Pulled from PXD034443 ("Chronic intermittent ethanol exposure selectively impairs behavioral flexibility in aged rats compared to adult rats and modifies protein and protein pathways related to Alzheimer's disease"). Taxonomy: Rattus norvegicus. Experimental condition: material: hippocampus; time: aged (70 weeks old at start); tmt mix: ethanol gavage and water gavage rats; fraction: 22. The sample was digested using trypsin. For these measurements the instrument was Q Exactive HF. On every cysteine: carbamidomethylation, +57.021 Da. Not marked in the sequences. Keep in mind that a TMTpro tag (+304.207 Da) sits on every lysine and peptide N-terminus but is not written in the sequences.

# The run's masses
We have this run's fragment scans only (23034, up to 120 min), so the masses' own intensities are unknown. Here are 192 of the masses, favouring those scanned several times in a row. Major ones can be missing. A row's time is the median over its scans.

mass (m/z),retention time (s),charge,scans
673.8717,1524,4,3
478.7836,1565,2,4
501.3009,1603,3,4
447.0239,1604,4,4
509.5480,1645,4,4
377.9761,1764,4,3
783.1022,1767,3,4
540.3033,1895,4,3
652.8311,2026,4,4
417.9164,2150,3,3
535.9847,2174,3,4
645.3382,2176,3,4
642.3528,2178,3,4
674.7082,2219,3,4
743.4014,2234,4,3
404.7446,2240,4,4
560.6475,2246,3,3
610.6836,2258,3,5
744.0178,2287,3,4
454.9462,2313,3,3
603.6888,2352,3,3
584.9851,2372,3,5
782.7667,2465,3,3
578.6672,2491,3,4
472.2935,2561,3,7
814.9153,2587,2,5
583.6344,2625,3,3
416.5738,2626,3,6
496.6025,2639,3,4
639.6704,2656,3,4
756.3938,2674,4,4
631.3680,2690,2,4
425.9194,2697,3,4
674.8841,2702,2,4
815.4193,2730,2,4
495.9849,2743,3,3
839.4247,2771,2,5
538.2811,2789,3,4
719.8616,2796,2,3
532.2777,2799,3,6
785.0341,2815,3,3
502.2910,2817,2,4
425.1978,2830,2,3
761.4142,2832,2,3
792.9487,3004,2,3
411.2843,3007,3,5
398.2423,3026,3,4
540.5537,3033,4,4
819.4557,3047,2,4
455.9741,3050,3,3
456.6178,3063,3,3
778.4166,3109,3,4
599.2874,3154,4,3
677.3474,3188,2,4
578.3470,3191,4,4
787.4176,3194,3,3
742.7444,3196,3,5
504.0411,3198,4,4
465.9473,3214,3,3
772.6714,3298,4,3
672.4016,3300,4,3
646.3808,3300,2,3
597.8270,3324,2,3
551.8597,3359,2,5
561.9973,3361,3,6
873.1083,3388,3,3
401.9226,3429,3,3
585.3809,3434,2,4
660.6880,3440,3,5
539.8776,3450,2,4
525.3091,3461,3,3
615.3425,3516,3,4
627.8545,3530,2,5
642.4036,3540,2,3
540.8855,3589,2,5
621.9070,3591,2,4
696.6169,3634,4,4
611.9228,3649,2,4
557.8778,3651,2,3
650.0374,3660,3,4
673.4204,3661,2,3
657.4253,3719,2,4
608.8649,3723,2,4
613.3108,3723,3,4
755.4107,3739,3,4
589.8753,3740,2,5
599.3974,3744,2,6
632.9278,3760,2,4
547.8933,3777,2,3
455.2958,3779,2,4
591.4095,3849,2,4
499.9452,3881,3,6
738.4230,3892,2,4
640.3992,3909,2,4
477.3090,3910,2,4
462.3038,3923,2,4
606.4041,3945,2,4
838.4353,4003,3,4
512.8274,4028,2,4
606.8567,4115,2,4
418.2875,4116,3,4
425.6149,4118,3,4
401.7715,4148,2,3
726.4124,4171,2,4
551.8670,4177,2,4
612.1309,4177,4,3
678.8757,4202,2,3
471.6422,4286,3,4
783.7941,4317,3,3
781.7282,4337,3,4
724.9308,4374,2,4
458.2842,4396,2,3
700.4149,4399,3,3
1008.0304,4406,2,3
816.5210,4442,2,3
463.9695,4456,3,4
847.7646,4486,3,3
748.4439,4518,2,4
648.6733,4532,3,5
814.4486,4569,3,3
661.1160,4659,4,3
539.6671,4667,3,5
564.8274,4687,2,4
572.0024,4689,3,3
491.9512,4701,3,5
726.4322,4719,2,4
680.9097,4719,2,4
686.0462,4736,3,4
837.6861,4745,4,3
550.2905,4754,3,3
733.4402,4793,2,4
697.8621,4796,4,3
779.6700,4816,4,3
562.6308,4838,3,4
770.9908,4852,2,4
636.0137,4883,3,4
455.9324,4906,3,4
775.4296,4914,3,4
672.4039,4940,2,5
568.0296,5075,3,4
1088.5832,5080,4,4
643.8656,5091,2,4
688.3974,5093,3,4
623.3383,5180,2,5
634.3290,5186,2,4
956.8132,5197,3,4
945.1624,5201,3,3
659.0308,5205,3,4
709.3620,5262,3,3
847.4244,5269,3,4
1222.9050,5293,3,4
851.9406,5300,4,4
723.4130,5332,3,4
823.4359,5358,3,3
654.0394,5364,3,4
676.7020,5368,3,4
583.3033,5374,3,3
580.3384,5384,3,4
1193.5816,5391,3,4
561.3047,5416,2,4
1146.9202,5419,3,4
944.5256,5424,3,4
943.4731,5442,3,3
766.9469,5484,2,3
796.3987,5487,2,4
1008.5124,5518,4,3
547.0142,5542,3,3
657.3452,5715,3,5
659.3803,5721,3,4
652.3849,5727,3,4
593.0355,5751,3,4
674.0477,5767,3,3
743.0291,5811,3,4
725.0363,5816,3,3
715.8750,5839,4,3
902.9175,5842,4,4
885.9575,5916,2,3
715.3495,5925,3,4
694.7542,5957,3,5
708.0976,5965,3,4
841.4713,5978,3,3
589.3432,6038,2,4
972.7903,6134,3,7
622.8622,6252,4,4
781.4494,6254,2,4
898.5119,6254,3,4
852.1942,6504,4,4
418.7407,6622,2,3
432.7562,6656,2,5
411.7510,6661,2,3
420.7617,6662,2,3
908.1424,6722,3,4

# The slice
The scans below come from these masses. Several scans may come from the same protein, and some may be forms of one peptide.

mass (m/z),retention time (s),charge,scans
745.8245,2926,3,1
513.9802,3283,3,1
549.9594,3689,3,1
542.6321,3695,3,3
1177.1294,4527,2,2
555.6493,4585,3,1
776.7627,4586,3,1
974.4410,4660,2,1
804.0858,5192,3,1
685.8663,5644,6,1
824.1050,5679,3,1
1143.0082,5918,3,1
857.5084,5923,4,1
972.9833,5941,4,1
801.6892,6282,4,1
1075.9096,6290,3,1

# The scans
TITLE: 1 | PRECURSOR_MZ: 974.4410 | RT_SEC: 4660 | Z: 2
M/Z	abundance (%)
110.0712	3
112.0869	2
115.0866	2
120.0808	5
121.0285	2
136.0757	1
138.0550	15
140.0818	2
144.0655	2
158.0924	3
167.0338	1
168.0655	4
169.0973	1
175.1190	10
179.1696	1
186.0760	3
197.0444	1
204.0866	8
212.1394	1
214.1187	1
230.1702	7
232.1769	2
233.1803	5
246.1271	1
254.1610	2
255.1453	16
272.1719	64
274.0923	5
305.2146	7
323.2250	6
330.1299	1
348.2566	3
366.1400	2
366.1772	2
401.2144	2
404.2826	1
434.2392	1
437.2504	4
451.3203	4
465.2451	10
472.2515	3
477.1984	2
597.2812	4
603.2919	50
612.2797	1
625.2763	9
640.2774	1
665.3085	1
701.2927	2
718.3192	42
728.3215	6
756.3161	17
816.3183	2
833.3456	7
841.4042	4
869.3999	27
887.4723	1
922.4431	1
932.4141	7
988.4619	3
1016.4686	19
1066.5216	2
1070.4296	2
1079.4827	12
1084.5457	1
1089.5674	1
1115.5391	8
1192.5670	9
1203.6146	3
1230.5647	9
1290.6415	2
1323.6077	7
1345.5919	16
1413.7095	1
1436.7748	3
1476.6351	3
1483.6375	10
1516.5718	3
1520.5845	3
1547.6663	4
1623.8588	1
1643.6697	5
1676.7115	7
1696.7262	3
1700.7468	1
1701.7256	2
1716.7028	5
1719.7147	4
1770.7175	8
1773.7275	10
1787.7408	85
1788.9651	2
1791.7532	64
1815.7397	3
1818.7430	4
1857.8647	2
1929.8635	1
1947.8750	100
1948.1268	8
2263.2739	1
Candidate: CCMLFVDDMAEPR
Probability correct: 99%
Lower-ranked matches: -
Source protein: Cell cycle and apoptosis regulator 2 (Ccar2, F1LM55)
Peaks accounted for: 112.09 Imm-R-NH3 | 120.08 Imm-F | 158.09 y1-NH3 | 175.12 y1 | 254.16 y2-H2O | 255.15 y2-NH3 | 272.17 y2 | 305.21 tag ion | 330.13 int(VDD) | 401.21 y3 | 437.25 a1 | 465.25 b1 | 472.25 y4 | 477.20 int(FVDD) | 597.28 a2 | 603.29 y5 | 625.28 b2 | 701.29 y6-NH3 | 718.32 y6 | 728.32 a3 | 756.32 b3 | 816.32 y7-NH3 | 833.35 y7 | 841.40 a4 | 869.40 b4 | 932.41 y8 | 1016.47 b5 | 1079.48 y9 | 1115.54 b6 | 1192.57 y10 | 1230.56 b7 | 1323.61 y11 | 1345.59 b8 | 1476.64 b9 | 1483.64 y12 | 1547.67 b10 | 1676.71 b11 | 1947.88 p

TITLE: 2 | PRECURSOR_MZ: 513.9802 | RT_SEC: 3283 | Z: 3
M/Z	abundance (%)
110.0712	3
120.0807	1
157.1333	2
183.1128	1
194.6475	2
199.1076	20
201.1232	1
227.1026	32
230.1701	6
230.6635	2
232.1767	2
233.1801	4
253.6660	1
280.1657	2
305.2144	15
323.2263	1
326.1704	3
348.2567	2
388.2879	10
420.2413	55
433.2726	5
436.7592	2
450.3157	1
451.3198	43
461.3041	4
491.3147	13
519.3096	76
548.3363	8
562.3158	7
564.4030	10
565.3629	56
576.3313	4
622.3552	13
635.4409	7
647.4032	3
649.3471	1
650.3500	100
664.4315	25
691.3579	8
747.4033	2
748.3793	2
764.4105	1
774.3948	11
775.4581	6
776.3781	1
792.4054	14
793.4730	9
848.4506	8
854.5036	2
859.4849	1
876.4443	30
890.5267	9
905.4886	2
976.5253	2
Candidate: QEETLALK
Probability correct: 99%
Lower-ranked matches: -
Source protein: RNA helicase (Dhx57, A0A0G2JZH9)
Peaks accounted for: 305.21 tag ion | 433.27 b1 | 451.32 y1 | 562.32 b2 | 564.40 y2 | 635.44 y3 | 691.36 b3 | 764.41 a4 | 774.39 b4-H2O | 792.41 b4 | 905.49 b5 | 976.53 b6

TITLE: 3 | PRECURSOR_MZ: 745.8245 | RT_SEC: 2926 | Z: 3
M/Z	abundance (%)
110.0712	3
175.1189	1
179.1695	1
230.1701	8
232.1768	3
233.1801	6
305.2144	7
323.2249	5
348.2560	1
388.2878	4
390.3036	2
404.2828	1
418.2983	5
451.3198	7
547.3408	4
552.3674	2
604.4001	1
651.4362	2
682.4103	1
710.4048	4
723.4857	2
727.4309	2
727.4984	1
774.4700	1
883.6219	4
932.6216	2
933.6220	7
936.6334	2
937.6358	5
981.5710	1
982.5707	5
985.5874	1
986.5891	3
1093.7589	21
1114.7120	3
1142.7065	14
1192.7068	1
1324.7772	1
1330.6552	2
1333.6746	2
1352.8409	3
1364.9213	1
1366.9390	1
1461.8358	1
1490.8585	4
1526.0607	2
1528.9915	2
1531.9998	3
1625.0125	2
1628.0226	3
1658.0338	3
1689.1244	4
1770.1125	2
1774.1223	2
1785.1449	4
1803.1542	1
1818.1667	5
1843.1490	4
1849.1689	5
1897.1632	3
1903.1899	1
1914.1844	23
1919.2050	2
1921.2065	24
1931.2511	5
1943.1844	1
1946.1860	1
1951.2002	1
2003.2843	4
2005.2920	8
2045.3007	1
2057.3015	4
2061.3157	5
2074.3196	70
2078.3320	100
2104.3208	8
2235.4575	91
Candidate: LEYKPIKK
Probability correct: 90%
Lower-ranked matches: -
Source protein: Pyruvate carboxylase, mitochondrial (Pc, P52873)
Peaks accounted for: 305.21 tag ion | 390.30 a1 | 418.30 b1 | 451.32 y1 | 547.34 b2 | 682.41 a3 | 710.40 b3 | 883.62 y2 | 1093.76 y4 | 1114.71 a4 | 1142.71 b4 | 1352.84 b6 | 1526.06 y5 | 1689.12 y6 | 1785.14 b7 | 1818.17 y7 | 2235.46 p

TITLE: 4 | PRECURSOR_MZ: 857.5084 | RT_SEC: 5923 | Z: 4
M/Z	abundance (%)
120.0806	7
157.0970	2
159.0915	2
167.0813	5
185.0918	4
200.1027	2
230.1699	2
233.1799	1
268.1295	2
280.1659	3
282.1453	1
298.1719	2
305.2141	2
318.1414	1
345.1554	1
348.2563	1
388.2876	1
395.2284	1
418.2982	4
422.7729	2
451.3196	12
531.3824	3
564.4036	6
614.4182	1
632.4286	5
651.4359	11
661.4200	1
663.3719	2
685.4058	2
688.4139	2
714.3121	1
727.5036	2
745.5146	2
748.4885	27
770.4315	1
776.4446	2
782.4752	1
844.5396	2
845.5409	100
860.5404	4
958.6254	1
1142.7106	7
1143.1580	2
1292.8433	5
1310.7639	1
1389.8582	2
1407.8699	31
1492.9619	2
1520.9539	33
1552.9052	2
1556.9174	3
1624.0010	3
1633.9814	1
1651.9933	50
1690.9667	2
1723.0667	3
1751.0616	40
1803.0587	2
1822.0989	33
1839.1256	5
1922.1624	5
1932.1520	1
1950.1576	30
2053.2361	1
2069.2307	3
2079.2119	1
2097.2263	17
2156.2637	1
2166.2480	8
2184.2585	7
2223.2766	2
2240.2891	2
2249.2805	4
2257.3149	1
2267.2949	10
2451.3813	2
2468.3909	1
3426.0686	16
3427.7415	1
Candidate: LLTIDKDLMVAQFSTPSLPPSLK
Probability correct: 99%
Lower-ranked matches: -
Source protein: Acylamino-acid-releasing enzyme (Apeh, P13676)
Peaks accounted for: 120.08 Imm-F | 157.10 int(PS-CO) | 167.08 int(PS-H2O) | 185.09 int(PS) | 200.10 int(AQ) | 282.15 int(PPS) | 305.21 tag ion | 395.23 int(PSLP) | 418.30 b1 | 451.32 y1 | 531.38 b2 | 564.40 y2 | 614.42 b3-H2O | 632.43 b3 | 651.44 y3 | 661.42 int(IDK) | 727.50 b4-H2O | 745.51 b4 | 748.49 y4 | 776.44 int(IDKD) | 845.54 y5 | 860.54 b5 | 958.63 y6 | 1142.71 y8 | 1143.16 b15²⁺ | 1292.84 b6 | 1389.86 b7-H2O | 1407.87 b7 | 1492.96 a8 | 1520.95 b8 | 1624.00 a9 | 1633.98 b9-H2O | 1651.99 b9 | 1723.07 a10 | 1751.06 b10 | 1822.10 b11 | 1922.16 a12 | 1932.15 b12-H2O | 1950.16 b12 | 2069.23 a13 | 2079.21 b13-H2O | 2097.23 b13 | 2156.26 a14 | 2166.25 b14-H2O | 2184.26 b14 | 2267.29 b15-H2O | 2451.38 b17-H2O

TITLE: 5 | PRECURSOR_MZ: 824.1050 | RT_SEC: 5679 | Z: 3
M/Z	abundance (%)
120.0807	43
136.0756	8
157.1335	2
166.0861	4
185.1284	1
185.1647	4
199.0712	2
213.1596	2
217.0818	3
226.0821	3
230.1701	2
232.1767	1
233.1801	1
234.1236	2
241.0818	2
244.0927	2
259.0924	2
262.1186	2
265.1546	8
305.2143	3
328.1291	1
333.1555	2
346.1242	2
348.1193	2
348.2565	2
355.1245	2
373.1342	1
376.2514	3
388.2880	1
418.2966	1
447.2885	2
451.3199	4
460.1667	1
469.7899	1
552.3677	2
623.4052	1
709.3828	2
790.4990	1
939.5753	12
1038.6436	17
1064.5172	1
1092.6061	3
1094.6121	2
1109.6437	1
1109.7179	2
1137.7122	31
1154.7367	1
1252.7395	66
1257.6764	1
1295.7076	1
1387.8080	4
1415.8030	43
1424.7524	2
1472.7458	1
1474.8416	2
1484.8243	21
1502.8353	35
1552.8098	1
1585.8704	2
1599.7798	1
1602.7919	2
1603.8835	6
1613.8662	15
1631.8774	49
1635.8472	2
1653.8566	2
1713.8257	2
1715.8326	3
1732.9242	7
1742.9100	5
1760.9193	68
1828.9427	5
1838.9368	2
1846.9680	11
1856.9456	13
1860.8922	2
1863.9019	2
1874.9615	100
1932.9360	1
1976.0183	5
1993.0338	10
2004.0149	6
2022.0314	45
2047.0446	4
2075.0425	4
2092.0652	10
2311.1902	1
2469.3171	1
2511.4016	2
Candidate: SKDVVDYSEENFAIVF
Probability correct: 99%
Lower-ranked matches: -
Source protein: V-type proton ATPase subunit B, brain isoform (Atp6v1b2, P62815)
Peaks accounted for: 120.08 Imm-F | 136.08 Imm-Y | 157.13 int(AI-CO) | 166.09 y1 | 185.13 int(AI) | 185.16 int(IV-CO) | 199.07 int(SE-H2O) | 213.16 int(IV) | 217.08 int(SE) | 226.08 int(EN-H2O) | 234.12 int(NF-CO) | 241.08 int(EE-H2O) | 244.09 int(EN) | 259.09 int(EE) | 262.12 int(NF) | 265.15 y2 | 305.21 tag ion | 333.16 int(NFA) | 346.12 int(SEE) | 355.12 int(EEN-H2O) | 373.13 int(EEN) | 460.17 int(SEEN) | 939.58 b3 | 1038.64 b4 | 1109.72 a5 | 1137.71 b5 | 1252.74 b6 | 1387.81 a7 | 1415.80 b7 | 1474.84 a8 | 1484.82 b8-H2O | 1502.84 b8 | 1603.88 a9 | 1613.87 b9-H2O | 1631.88 b9 | 1732.92 a10 | 1742.91 b10-H2O | 1760.92 b10 | 1846.97 a11 | 1856.95 b11-H2O | 1874.96 b11 | 2004.01 b12-H2O | 2022.03 b12 | 2075.04 b13-H2O

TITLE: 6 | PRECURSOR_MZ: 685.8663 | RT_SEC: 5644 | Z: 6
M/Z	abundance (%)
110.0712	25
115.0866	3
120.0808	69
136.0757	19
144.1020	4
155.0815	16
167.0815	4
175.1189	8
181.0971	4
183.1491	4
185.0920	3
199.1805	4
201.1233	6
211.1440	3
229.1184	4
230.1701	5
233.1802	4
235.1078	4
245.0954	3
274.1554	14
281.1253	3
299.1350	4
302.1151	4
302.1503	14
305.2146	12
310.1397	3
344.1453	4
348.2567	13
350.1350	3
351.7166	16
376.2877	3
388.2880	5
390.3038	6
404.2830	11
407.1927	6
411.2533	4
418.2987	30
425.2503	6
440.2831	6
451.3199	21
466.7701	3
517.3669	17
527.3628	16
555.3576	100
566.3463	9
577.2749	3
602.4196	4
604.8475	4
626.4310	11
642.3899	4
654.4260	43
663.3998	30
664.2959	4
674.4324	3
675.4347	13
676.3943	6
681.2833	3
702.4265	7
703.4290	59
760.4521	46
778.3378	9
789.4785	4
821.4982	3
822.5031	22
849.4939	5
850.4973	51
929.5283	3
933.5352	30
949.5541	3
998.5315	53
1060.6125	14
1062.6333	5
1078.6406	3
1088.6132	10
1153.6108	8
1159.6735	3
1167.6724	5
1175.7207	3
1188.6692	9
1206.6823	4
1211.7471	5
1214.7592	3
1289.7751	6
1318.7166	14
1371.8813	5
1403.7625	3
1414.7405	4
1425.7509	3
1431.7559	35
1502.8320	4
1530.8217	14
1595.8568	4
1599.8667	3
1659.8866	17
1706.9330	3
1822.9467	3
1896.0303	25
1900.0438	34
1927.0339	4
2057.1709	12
Candidate: VLHPPPDQENVQYADLDFEAILLQPSNPPDK as its M+2 isotope
Probability correct: 90%
Lower-ranked matches: -
Source protein: Acylamino-acid-releasing enzyme (Apeh, P13676)
Peaks accounted for: 110.07 Imm-H | 120.08 Imm-F | 136.08 Imm-Y | 281.13 int(PSN-H2O) | 299.14 int(PSN) | 305.21 tag ion | 310.14 int(PPD) | 344.15 int(DLD) | 350.14 int(YAD) | 376.29 a1 | 404.28 b1 | 407.19 int(PPPD) | 451.32 y1 | 517.37 b2 | 566.35 y2 | 626.43 a3 | 654.43 b3 | 663.40 y3 | 664.30 int(PPPDQE) | 681.28 int(PPDQEN) | 760.45 y4 | 1060.61 b7 | 1188.67 b8 | 1403.76 a10 | 1414.74 b10-NH3 | 1431.76 b10 | 1502.83 a11 | 1530.82 b11

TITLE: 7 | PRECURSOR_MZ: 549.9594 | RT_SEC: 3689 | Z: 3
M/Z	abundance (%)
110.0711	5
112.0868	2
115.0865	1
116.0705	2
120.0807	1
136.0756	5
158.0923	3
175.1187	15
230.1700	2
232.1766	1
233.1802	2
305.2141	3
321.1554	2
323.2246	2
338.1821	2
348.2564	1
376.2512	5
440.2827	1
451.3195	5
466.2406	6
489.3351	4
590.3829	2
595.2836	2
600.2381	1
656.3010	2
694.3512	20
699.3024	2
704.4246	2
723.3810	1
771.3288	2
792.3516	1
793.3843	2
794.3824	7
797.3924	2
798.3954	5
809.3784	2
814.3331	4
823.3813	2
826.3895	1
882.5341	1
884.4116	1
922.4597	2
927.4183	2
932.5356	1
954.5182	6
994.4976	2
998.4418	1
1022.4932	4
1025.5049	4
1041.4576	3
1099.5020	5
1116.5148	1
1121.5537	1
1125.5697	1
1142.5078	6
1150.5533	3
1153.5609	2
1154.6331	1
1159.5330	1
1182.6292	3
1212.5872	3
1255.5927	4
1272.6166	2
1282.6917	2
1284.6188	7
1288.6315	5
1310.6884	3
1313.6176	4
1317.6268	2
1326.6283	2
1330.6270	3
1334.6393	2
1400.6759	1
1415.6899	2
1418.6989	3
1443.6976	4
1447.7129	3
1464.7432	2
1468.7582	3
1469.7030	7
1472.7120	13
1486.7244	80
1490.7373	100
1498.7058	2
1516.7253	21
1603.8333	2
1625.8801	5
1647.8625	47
Candidate: AITNLDVEQYR with a sodium ion in place of a proton (+21.982 Da); the site is not settled
Probability correct: 90%
Lower-ranked matches: -
Source protein: Glycerol-3-phosphate dehydrogenase, mitochondrial (Gpd2, P35571)
Peaks accounted for: 112.09 Imm-R-NH3 | 136.08 Imm-Y | 158.09 y1-NH3 | 175.12 y1 | 305.21 tag ion | 321.16 y2-NH3 | 338.18 y2 | 348.26 a1 | 376.25 b1 | 466.24 y3 | 489.34 b2 | 590.38 b3 | 595.28 y4 | 694.35 y5 | 704.42 b4 | 814.33 y6-NH3 | 927.42 y7-NH3 | 954.52 b6 | 1041.46 y8-NH3 | 1142.51 y9-NH3 | 1154.63 a8 | 1159.53 y9 | 1182.63 b8 | 1255.59 y10-NH3 | 1272.62 y10 | 1282.69 a9 | 1310.69 b9 | 1647.86 p

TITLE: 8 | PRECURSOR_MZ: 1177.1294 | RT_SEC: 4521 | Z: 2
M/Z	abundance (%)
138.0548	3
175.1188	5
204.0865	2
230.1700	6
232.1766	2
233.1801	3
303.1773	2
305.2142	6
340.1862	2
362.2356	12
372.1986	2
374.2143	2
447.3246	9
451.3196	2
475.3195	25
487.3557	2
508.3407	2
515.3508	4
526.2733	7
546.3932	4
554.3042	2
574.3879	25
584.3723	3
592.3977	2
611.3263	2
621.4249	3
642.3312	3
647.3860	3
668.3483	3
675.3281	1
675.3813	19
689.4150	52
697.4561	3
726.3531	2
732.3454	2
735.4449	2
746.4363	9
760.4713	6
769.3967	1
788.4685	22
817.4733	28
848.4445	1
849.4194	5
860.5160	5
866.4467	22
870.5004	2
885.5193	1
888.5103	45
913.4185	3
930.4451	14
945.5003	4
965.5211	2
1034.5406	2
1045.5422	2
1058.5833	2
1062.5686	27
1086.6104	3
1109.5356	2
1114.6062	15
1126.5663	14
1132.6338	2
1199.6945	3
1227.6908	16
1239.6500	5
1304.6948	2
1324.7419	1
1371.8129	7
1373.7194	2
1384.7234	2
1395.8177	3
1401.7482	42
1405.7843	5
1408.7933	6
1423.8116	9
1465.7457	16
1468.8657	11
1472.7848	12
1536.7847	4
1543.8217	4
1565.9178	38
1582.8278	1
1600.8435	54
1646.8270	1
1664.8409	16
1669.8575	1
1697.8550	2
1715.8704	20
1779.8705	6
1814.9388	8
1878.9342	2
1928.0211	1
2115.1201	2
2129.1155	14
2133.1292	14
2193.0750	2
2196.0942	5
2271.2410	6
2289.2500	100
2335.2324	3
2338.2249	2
Candidate: GIVN(+0.98)GAAPELPVPTGGPM(+15.99)AGAR
Probability correct: 90%
Lower-ranked matches: GIVN(+0.98)GAAPELPVPTGGP(+15.99)MAGAR, probability 5%
Positional isomers that this scan does not fully resolve.
Source protein: V-type proton ATPase subunit B, brain isoform (Atp6v1b2, P62815)
Fragments explained for the first candidate: 175.12 y1 | 303.18 y3 | 305.21 tag ion | 340.19 int(PEL) | 362.24 b1 | 374.21 y4 | 447.32 a2 | 475.32 b2 | 546.39 a3 | 554.30 y6-CH4SO | 574.39 b3 | 611.33 y13-H2O²⁺ | 668.35 y8-CH4SO | 675.33 y7 | 689.42 b4 | 732.35 y8 | 746.44 b5 | 769.40 y9-CH4SO | 817.47 b6 | 860.52 a7 | 866.45 y10-CH4SO | 870.50 b7-H2O | 888.51 b7 | 913.42 y10-NH3 | 930.45 y10 | 965.52 y11-CH4SO | 1062.57 y12-CH4SO | 1086.61 a9 | 1109.54 y12-NH3 | 1114.61 b9 | 1126.57 y12 | 1199.69 a10 | 1227.69 b10 | 1239.65 y13 | 1304.69 y14-CH4SO | 1324.74 b11 | 1395.82 a12 | 1401.75 y15-CH4SO | 1423.81 b12 | 1465.75 y15 | 1472.78 y16-CH4SO | 1536.78 y16 | 1543.82 y17-CH4SO | 1600.84 y18-CH4SO | 1646.83 y18-H2O | 1664.84 y18 | 1715.87 y19-CH4SO | 1779.87 y19 | 1814.94 y20-CH4SO | 1878.93 y20 | 1928.02 y21-CH4SO

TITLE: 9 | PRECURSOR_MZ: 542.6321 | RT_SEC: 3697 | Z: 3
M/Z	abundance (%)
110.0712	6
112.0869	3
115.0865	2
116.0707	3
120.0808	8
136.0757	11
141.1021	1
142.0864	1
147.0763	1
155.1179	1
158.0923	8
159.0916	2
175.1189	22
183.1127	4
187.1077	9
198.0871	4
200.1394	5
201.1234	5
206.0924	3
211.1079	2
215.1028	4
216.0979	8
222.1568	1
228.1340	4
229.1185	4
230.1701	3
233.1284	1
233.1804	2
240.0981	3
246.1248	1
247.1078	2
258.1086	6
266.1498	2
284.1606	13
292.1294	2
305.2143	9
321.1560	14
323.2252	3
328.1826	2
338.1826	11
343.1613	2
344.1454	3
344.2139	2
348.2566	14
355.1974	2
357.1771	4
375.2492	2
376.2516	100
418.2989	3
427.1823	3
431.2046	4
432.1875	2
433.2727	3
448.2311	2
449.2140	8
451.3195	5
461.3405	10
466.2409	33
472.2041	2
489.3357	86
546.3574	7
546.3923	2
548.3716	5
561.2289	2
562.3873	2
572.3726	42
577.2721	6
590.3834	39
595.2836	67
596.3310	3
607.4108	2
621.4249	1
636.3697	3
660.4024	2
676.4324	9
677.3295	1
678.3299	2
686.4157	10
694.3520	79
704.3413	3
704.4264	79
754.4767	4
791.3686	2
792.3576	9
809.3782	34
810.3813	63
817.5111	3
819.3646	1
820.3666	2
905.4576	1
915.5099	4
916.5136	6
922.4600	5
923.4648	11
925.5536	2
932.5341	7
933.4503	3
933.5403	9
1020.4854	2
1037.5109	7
Relative to scan 7, the neutral mass is about 21.98 Da lighter. Recurring here: scan 7's b2, b3, b4, y1, y2, y3, y4 and y5. Moved by the same mass: scan 7's b6 to 932.53.
Candidate: AITNLDVEQYR
Probability correct: 99%
Lower-ranked matches: -
Source protein: Glycerol-3-phosphate dehydrogenase, mitochondrial (Gpd2, P35571)
Peaks accounted for: 112.09 Imm-R-NH3 | 136.08 Imm-Y | 158.09 y1-NH3 | 175.12 y1 | 187.11 int(DV-CO) | 198.09 int(TN-H2O) | 200.14 int(NL-CO) | 201.12 int(LD-CO) | 215.10 int(DV) | 216.10 int(TN) | 228.13 int(NL) | 229.12 int(LD) | 240.10 int(EQ-H2O) | 258.11 int(EQ) | 292.13 int(QY) | 305.21 tag ion | 321.16 y2-NH3 | 338.18 y2 | 343.16 int(NLD) | 344.15 int(DVE) | 348.26 a1 | 357.18 int(VEQ) | 376.25 b1 | 448.23 y3-H2O | 449.21 y3-NH3 | 461.34 a2 | 466.24 y3 | 472.20 int(DVEQ) | 489.34 b2 | 562.39 a3 | 572.37 b3-H2O | 577.27 y4-H2O | 590.38 b3 | 595.28 y4 | 676.43 a4 | 677.33 y5-NH3 | 686.42 b4-H2O | 694.35 y5 | 704.43 b4 | 791.37 y6-H2O | 792.36 y6-NH3 | 809.38 y6 | 817.51 b5 | 915.51 b6-NH3 | 922.46 y7 | 932.53 b6

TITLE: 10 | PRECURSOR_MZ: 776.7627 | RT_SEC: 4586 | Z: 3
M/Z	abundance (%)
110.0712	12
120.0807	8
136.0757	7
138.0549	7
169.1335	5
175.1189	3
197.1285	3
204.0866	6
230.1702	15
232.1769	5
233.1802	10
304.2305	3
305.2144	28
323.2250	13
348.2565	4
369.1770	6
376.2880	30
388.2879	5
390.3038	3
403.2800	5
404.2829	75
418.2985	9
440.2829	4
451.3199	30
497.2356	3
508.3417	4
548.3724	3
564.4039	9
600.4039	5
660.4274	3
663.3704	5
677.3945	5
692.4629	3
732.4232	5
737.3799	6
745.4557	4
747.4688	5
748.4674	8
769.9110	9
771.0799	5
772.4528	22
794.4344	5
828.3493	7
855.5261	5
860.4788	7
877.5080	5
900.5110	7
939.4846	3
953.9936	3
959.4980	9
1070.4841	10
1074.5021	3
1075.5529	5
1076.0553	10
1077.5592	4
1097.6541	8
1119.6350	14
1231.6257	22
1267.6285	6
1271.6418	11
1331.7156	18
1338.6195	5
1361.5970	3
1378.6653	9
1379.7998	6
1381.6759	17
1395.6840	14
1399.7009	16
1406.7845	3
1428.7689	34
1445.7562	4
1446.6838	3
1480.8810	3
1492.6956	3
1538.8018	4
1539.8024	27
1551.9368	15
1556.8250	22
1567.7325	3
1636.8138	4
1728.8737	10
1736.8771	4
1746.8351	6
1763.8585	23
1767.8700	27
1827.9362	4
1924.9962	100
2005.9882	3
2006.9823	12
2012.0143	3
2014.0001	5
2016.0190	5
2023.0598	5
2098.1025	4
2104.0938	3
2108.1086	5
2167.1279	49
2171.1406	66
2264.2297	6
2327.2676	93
Candidate: VPVGDQPPDIEYQIK and a sodium ion in place of a proton (+21.982 Da), position not fixed by the fragments
Probability correct: 90%
Lower-ranked matches: -
Source protein: Dynamin-2 (Dnm2, P39052)
Peaks accounted for: 136.08 Imm-Y | 305.21 tag ion | 369.18 int(PVGD) | 376.29 a1 | 404.28 b1 | 451.32 y1 | 497.24 int(PVGDQ) | 564.40 y2 | 600.40 b3 | 692.46 y3 | 769.91 y10-H2O²⁺ | 771.08 p-NH3³⁺ | 772.45 b5 | 855.53 y4 | 900.51 b6 | 953.99 y14-H2O²⁺ | 1097.65 y6 | 1231.63 b9 | 1331.72 y8 | 1428.77 y9 | 1538.80 y10-H2O | 1539.80 y10-NH3 | 1556.83 y10 | 1636.81 b12 | 1728.87 y12 | 1827.94 y13 | 1925.00 y14

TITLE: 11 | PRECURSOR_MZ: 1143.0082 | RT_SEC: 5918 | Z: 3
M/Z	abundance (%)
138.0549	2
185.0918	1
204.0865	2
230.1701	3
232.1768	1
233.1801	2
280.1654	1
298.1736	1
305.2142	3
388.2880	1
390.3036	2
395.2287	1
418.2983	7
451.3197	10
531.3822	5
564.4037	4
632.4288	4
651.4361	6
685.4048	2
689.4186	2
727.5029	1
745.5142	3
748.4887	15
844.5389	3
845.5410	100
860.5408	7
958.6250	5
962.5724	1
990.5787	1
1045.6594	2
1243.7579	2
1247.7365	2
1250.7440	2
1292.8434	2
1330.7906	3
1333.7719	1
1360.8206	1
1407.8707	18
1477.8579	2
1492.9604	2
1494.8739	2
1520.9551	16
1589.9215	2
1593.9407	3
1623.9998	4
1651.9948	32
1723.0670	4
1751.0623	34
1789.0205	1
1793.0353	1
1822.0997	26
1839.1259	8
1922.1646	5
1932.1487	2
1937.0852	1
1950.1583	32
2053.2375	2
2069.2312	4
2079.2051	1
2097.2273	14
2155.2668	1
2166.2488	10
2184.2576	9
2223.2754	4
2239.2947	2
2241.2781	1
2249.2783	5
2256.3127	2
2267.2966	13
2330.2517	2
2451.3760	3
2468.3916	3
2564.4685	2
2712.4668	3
The same neutral mass as scan 4, in a different charge state and at about the same time. The peaks in common include scan 4's b13, b14, y1, y2, y3, y4, y5 and y6.
Candidate: LLTIDKDLMVAQFSTPSLPPSLK
Probability correct: 99%
Lower-ranked matches: -
Source protein: Acylamino-acid-releasing enzyme (Apeh, P13676)
Peaks accounted for: 185.09 int(PS) | 280.17 int(PSL-H2O) | 298.17 int(PSL) | 305.21 tag ion | 390.30 a1 | 395.23 int(PSLP) | 418.30 b1 | 451.32 y1 | 531.38 b2 | 564.40 y2 | 632.43 b3 | 651.44 y3 | 727.50 b4-H2O | 745.51 b4 | 748.49 y4 | 845.54 y5 | 860.54 b5 | 958.63 y6 | 1045.66 y7 | 1243.76 y9 | 1292.84 b6 | 1330.79 y10 | 1407.87 b7 | 1477.86 y11 | 1492.96 a8 | 1520.96 b8 | 1624.00 a9 | 1651.99 b9 | 1723.07 a10 | 1751.06 b10 | 1822.10 b11 | 1922.16 a12 | 1932.15 b12-H2O | 1950.16 b12 | 2069.23 a13 | 2079.21 b13-H2O | 2097.23 b13 | 2166.25 b14-H2O | 2184.26 b14 | 2267.30 b15-H2O | 2451.38 b17-H2O | 2564.47 b18-H2O

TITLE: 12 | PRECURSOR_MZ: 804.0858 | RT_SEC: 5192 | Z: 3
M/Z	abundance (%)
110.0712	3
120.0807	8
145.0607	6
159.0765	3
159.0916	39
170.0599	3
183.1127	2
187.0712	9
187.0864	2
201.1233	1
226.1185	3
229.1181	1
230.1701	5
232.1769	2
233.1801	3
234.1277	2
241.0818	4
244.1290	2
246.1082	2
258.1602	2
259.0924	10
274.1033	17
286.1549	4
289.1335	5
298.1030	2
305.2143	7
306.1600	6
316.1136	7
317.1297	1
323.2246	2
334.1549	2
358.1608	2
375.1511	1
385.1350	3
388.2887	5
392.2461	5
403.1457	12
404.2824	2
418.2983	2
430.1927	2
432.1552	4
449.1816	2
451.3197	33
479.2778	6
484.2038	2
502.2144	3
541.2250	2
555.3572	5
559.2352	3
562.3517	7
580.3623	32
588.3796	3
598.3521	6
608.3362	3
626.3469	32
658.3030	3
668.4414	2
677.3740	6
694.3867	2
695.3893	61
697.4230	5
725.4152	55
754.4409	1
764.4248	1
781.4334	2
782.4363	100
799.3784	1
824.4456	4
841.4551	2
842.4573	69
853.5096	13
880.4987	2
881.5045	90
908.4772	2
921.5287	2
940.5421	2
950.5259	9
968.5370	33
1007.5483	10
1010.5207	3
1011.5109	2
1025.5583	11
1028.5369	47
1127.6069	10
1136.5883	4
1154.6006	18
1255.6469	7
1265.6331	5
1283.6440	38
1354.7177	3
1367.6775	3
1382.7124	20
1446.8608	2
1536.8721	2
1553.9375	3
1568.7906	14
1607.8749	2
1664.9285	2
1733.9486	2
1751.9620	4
Candidate: SSFVGVSGEEVWFDEK
Probability correct: 99%
Lower-ranked matches: -
Source protein: Isoform 1B of Metabotropic glutamate receptor 1 (Grm1, P23385-2) (or a close relative)
Peaks accounted for: 120.08 Imm-F | 145.06 int(SG) | 159.08 int(GE-CO) | 159.09 Imm-W | 187.07 int(GE) | 201.12 int(EV-CO) | 226.12 int(GVS-H2O) | 229.12 int(EV) | 241.08 int(EE-H2O) | 244.13 int(GVS) | 258.16 int(VW-CO) | 259.09 int(EE) | 274.10 int(SGE) | 286.15 int(VW) | 298.10 int(GEE-H2O) | 305.21 tag ion | 306.16 int(WF-CO) | 316.11 int(GEE) | 334.15 int(WF) | 358.16 int(EEV) | 392.25 b1 | 403.15 int(SGEE) | 449.18 int(WFD) | 451.32 y1 | 479.28 b2 | 562.35 y2-H2O | 580.36 y2 | 598.35 a3 | 608.34 b3-H2O | 626.35 b3 | 677.37 y3-H2O | 695.39 y3 | 697.42 a4 | 725.42 b4 | 754.44 a5 | 764.42 b5-H2O | 782.44 b5 | 824.45 y4-H2O | 842.46 y4 | 853.51 a6 | 881.50 b6 | 940.54 a7 | 950.53 b7-H2O | 968.54 b7 | 1007.55 b8-H2O | 1010.52 y5-H2O | 1011.51 y5-NH3 | 1025.56 b8 | 1028.54 y5 | 1127.61 y6 | 1136.59 b9-H2O | 1154.60 b9 | 1255.65 a10 | 1265.63 b10-H2O | 1283.64 b10 | 1354.72 a11 | 1367.68 y8-H2O | 1382.71 b11 | 1568.79 b12

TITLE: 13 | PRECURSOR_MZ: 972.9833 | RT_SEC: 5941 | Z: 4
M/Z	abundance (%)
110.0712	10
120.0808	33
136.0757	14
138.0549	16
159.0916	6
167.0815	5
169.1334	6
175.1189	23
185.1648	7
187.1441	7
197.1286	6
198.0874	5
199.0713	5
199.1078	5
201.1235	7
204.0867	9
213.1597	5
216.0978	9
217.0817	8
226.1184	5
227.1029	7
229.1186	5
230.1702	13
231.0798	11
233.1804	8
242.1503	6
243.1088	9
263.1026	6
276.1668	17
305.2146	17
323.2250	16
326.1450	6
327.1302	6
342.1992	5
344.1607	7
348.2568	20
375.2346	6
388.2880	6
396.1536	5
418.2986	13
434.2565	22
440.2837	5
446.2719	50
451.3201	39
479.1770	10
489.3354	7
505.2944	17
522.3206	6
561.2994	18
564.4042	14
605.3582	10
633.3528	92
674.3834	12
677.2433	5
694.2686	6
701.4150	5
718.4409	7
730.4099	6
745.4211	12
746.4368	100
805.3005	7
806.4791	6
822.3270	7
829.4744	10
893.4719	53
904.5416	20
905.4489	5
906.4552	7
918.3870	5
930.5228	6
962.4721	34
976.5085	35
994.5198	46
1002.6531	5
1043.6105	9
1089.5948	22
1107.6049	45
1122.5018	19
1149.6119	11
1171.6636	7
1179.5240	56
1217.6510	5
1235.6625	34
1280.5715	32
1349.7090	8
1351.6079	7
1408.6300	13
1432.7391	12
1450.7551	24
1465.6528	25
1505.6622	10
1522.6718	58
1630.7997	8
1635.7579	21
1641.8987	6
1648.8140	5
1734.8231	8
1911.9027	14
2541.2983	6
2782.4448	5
Candidate: EAQLM(+15.99)TLQNTSEFDILVIGGGATGCGCALDAVTR
Probability correct: 99%
Lower-ranked matches: -
Source protein: Glycerol-3-phosphate dehydrogenase, mitochondrial (Gpd2, P35571)
Peaks accounted for: 120.08 Imm-F | 175.12 y1 | 185.16 int(LV-CO) | 198.09 int(NT-H2O) | 199.07 int(SE-H2O) | 201.12 int(VT) | 213.16 int(LV) | 216.10 int(NT) | 217.08 int(SE) | 229.12 int(DI) | 242.15 int(QL) | 243.11 int(QN) | 263.10 int(FD) | 276.17 y2 | 305.21 tag ion | 375.23 y3 | 434.26 b1 | 446.27 y4 | 479.18 int(SEFD) | 505.29 b2 | 561.30 y5 | 605.36 a3 | 633.35 b3 | 674.38 y6 | 718.44 a4 | 745.42 y7 | 746.44 b4 | 829.47 b5-CH4SO | 893.47 b5 | 905.45 y8 | 930.52 b6-CH4SO | 962.47 y9 | 976.51 b6-H2O | 994.52 b6 | 1043.61 b7-CH4SO | 1089.59 b7-H2O | 1107.60 b7 | 1122.50 y10 | 1171.66 b8-CH4SO | 1179.52 y11 | 1217.65 b8-H2O | 1235.66 b8 | 1280.57 y12 | 1349.71 b9 | 1351.61 y13 | 1408.63 y14 | 1432.74 b10-H2O | 1450.76 b10 | 1465.65 y15 | 1522.67 y16 | 1635.76 y17 | 1648.81 b12-H2O | 1734.82 y18 | 1911.90 b14-NH3

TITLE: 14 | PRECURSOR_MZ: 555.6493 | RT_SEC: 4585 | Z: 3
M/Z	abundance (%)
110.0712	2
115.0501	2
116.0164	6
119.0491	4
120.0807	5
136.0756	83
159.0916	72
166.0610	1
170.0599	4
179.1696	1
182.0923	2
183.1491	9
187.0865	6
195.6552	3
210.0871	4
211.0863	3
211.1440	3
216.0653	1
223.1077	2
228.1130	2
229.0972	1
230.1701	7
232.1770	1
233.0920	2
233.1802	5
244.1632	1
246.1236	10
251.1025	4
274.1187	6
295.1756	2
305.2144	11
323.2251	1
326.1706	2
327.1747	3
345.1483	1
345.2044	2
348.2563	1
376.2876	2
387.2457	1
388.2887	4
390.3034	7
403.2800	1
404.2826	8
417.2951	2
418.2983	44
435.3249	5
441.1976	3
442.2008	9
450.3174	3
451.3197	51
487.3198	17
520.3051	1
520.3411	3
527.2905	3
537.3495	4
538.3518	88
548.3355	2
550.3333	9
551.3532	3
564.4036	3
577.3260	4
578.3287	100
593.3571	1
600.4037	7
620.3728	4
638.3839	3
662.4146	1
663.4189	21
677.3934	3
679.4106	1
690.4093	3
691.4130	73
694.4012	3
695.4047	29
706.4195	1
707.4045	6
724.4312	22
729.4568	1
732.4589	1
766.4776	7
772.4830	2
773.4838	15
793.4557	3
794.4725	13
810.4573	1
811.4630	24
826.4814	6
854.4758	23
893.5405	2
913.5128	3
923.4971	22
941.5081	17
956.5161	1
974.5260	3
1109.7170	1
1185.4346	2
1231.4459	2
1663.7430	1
Candidate: ICIYSWSK
Probability correct: 99%
Lower-ranked matches: -
Source protein: Elongator complex protein 2 (Elp2, Q496Z0)
Peaks accounted for: 136.08 Imm-Y | 159.09 Imm-W | 223.11 int(YS-CO) | 233.09 int(YS-H2O) | 246.12 int(SW-CO) | 251.10 int(YS) | 274.12 int(SW) | 305.21 tag ion | 390.30 a1 | 418.30 b1 | 451.32 y1 | 520.34 y2-H2O | 538.35 y2 | 550.33 a2 | 578.33 b2 | 663.42 a3 | 691.41 b3 | 706.42 y3-H2O | 707.40 y3-NH3 | 724.43 y3 | 793.46 y4-H2O | 811.46 y4 | 826.48 a4 | 854.48 b4 | 913.51 a5 | 923.50 b5-H2O | 941.51 b5 | 956.52 y5-H2O | 974.53 y5

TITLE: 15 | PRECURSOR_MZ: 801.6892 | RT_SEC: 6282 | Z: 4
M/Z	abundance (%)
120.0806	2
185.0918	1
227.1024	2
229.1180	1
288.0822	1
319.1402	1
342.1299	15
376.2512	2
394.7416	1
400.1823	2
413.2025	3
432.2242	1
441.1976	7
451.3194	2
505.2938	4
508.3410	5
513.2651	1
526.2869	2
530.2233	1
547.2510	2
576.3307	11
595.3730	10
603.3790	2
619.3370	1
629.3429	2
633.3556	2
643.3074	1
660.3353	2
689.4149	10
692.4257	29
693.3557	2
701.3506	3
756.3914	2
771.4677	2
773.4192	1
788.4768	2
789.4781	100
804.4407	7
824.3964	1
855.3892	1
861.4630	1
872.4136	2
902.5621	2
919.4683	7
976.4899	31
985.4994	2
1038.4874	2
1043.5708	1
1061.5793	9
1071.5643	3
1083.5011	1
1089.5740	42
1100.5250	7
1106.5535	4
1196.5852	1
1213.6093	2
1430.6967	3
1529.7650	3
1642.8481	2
Candidate: AEALDDGLPEDVLFGNLDLLPPSGK
Probability correct: 99%
Lower-ranked matches: -
Source protein: Cell cycle and apoptosis regulator 2 (Ccar2, F1LM55)
Peaks accounted for: 120.08 Imm-F | 185.09 int(PS) | 227.10 int(PE) | 229.12 int(LD) | 288.08 int(DDG) | 319.14 int(FGN) | 342.13 int(PED) | 376.25 b1 | 400.18 int(GNLD) | 432.22 int(LFGN) | 441.20 int(PEDV) | 451.32 y1 | 505.29 b2 | 508.34 y2 | 576.33 b3 | 595.37 y3 | 689.41 b4 | 692.43 y4 | 701.35 int(PEDVLF) | 771.47 y5-H2O | 789.48 y5 | 804.44 b5 | 902.56 y6 | 919.47 b6 | 976.49 b7 | 1061.58 a8 | 1071.56 b8-H2O | 1089.57 b8 | 1430.70 b11 | 1529.77 b12 | 1642.85 b13

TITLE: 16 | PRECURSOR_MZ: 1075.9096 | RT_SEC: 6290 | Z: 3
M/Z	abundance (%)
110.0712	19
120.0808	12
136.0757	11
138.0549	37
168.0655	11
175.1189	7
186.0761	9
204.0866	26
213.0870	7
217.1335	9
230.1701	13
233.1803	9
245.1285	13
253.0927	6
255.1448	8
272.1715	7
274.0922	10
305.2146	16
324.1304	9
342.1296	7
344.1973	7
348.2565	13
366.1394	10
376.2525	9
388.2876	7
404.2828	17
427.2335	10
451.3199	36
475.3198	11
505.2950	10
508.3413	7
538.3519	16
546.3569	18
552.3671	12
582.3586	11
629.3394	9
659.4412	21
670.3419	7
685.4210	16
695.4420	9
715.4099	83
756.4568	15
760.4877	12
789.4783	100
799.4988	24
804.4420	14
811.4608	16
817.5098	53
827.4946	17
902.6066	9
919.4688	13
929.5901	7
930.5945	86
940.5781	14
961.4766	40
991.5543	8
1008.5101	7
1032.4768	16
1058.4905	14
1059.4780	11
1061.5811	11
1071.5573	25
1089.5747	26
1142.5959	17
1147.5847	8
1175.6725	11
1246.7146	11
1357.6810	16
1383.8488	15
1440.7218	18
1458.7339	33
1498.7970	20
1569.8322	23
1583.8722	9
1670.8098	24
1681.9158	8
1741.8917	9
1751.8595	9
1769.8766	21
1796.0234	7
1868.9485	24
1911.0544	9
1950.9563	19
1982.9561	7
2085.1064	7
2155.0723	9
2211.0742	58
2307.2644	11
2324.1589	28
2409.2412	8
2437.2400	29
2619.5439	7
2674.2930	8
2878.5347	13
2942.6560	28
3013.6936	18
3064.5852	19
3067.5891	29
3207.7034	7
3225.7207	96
Candidate: no confident match

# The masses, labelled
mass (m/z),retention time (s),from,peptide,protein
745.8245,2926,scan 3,LEYKPIKK,Pc
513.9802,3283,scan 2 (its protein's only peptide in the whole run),QEETLALK,Dhx57 (rests on one peptide)
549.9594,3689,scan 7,"AITNLDVEQYR plus a sodium ion in place of a proton (+21.982 Da), site not determined",Gpd2
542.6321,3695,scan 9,AITNLDVEQYR,Gpd2
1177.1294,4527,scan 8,GIVN(+0.98)GAAPELPVPTGGPM(+15.99)AGAR (site uncertain),Atp6v1b2
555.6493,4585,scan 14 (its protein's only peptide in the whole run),ICIYSWSK,Elp2 (rests on one peptide)
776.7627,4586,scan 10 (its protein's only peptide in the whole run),VPVGDQPPDIEYQIK with a sodium ion in place of a proton (+21.982 Da) (unlocalised),Dnm2 (rests on one peptide)
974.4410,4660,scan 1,CCMLFVDDMAEPR,Ccar2
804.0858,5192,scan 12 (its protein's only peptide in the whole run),SSFVGVSGEEVWFDEK,Grm1 (or a close relative) (rests on one peptide)
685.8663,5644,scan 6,VLHPPPDQENVQYADLDFEAILLQPSNPPDK as its M+2 isotope,Apeh
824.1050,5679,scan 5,SKDVVDYSEENFAIVF,Atp6v1b2
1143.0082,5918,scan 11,LLTIDKDLMVAQFSTPSLPPSLK,Apeh
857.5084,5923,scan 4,LLTIDKDLMVAQFSTPSLPPSLK,Apeh
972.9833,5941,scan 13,EAQLM(+15.99)TLQNTSEFDILVIGGGATGCGCALDAVTR,Gpd2
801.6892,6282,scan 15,AEALDDGLPEDVLFGNLDLLPPSGK,Ccar2
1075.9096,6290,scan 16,no label,-

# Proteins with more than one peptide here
- Scans 1 and 15: 2 peptides of Cell cycle and apoptosis regulator 2 (Ccar2, F1LM55). These scans cover residues 324-336 and 763-787 of its 922 residues.
- Scans 4, 6 and 11: 2 peptides of Acylamino-acid-releasing enzyme (Apeh, P13676). These scans cover residues 412-434 and 467-497 of its 732 residues.
- Scans 5 and 8: 2 peptides of V-type proton ATPase subunit B, brain isoform (Atp6v1b2, P62815). These scans cover residues 8-29 and 216-231 of its 511 residues.
- Scans 7, 9 and 13: 2 peptides of Glycerol-3-phosphate dehydrogenase, mitochondrial (Gpd2, P35571). These scans cover residues 58-91 and 125-135 of its 727 residues.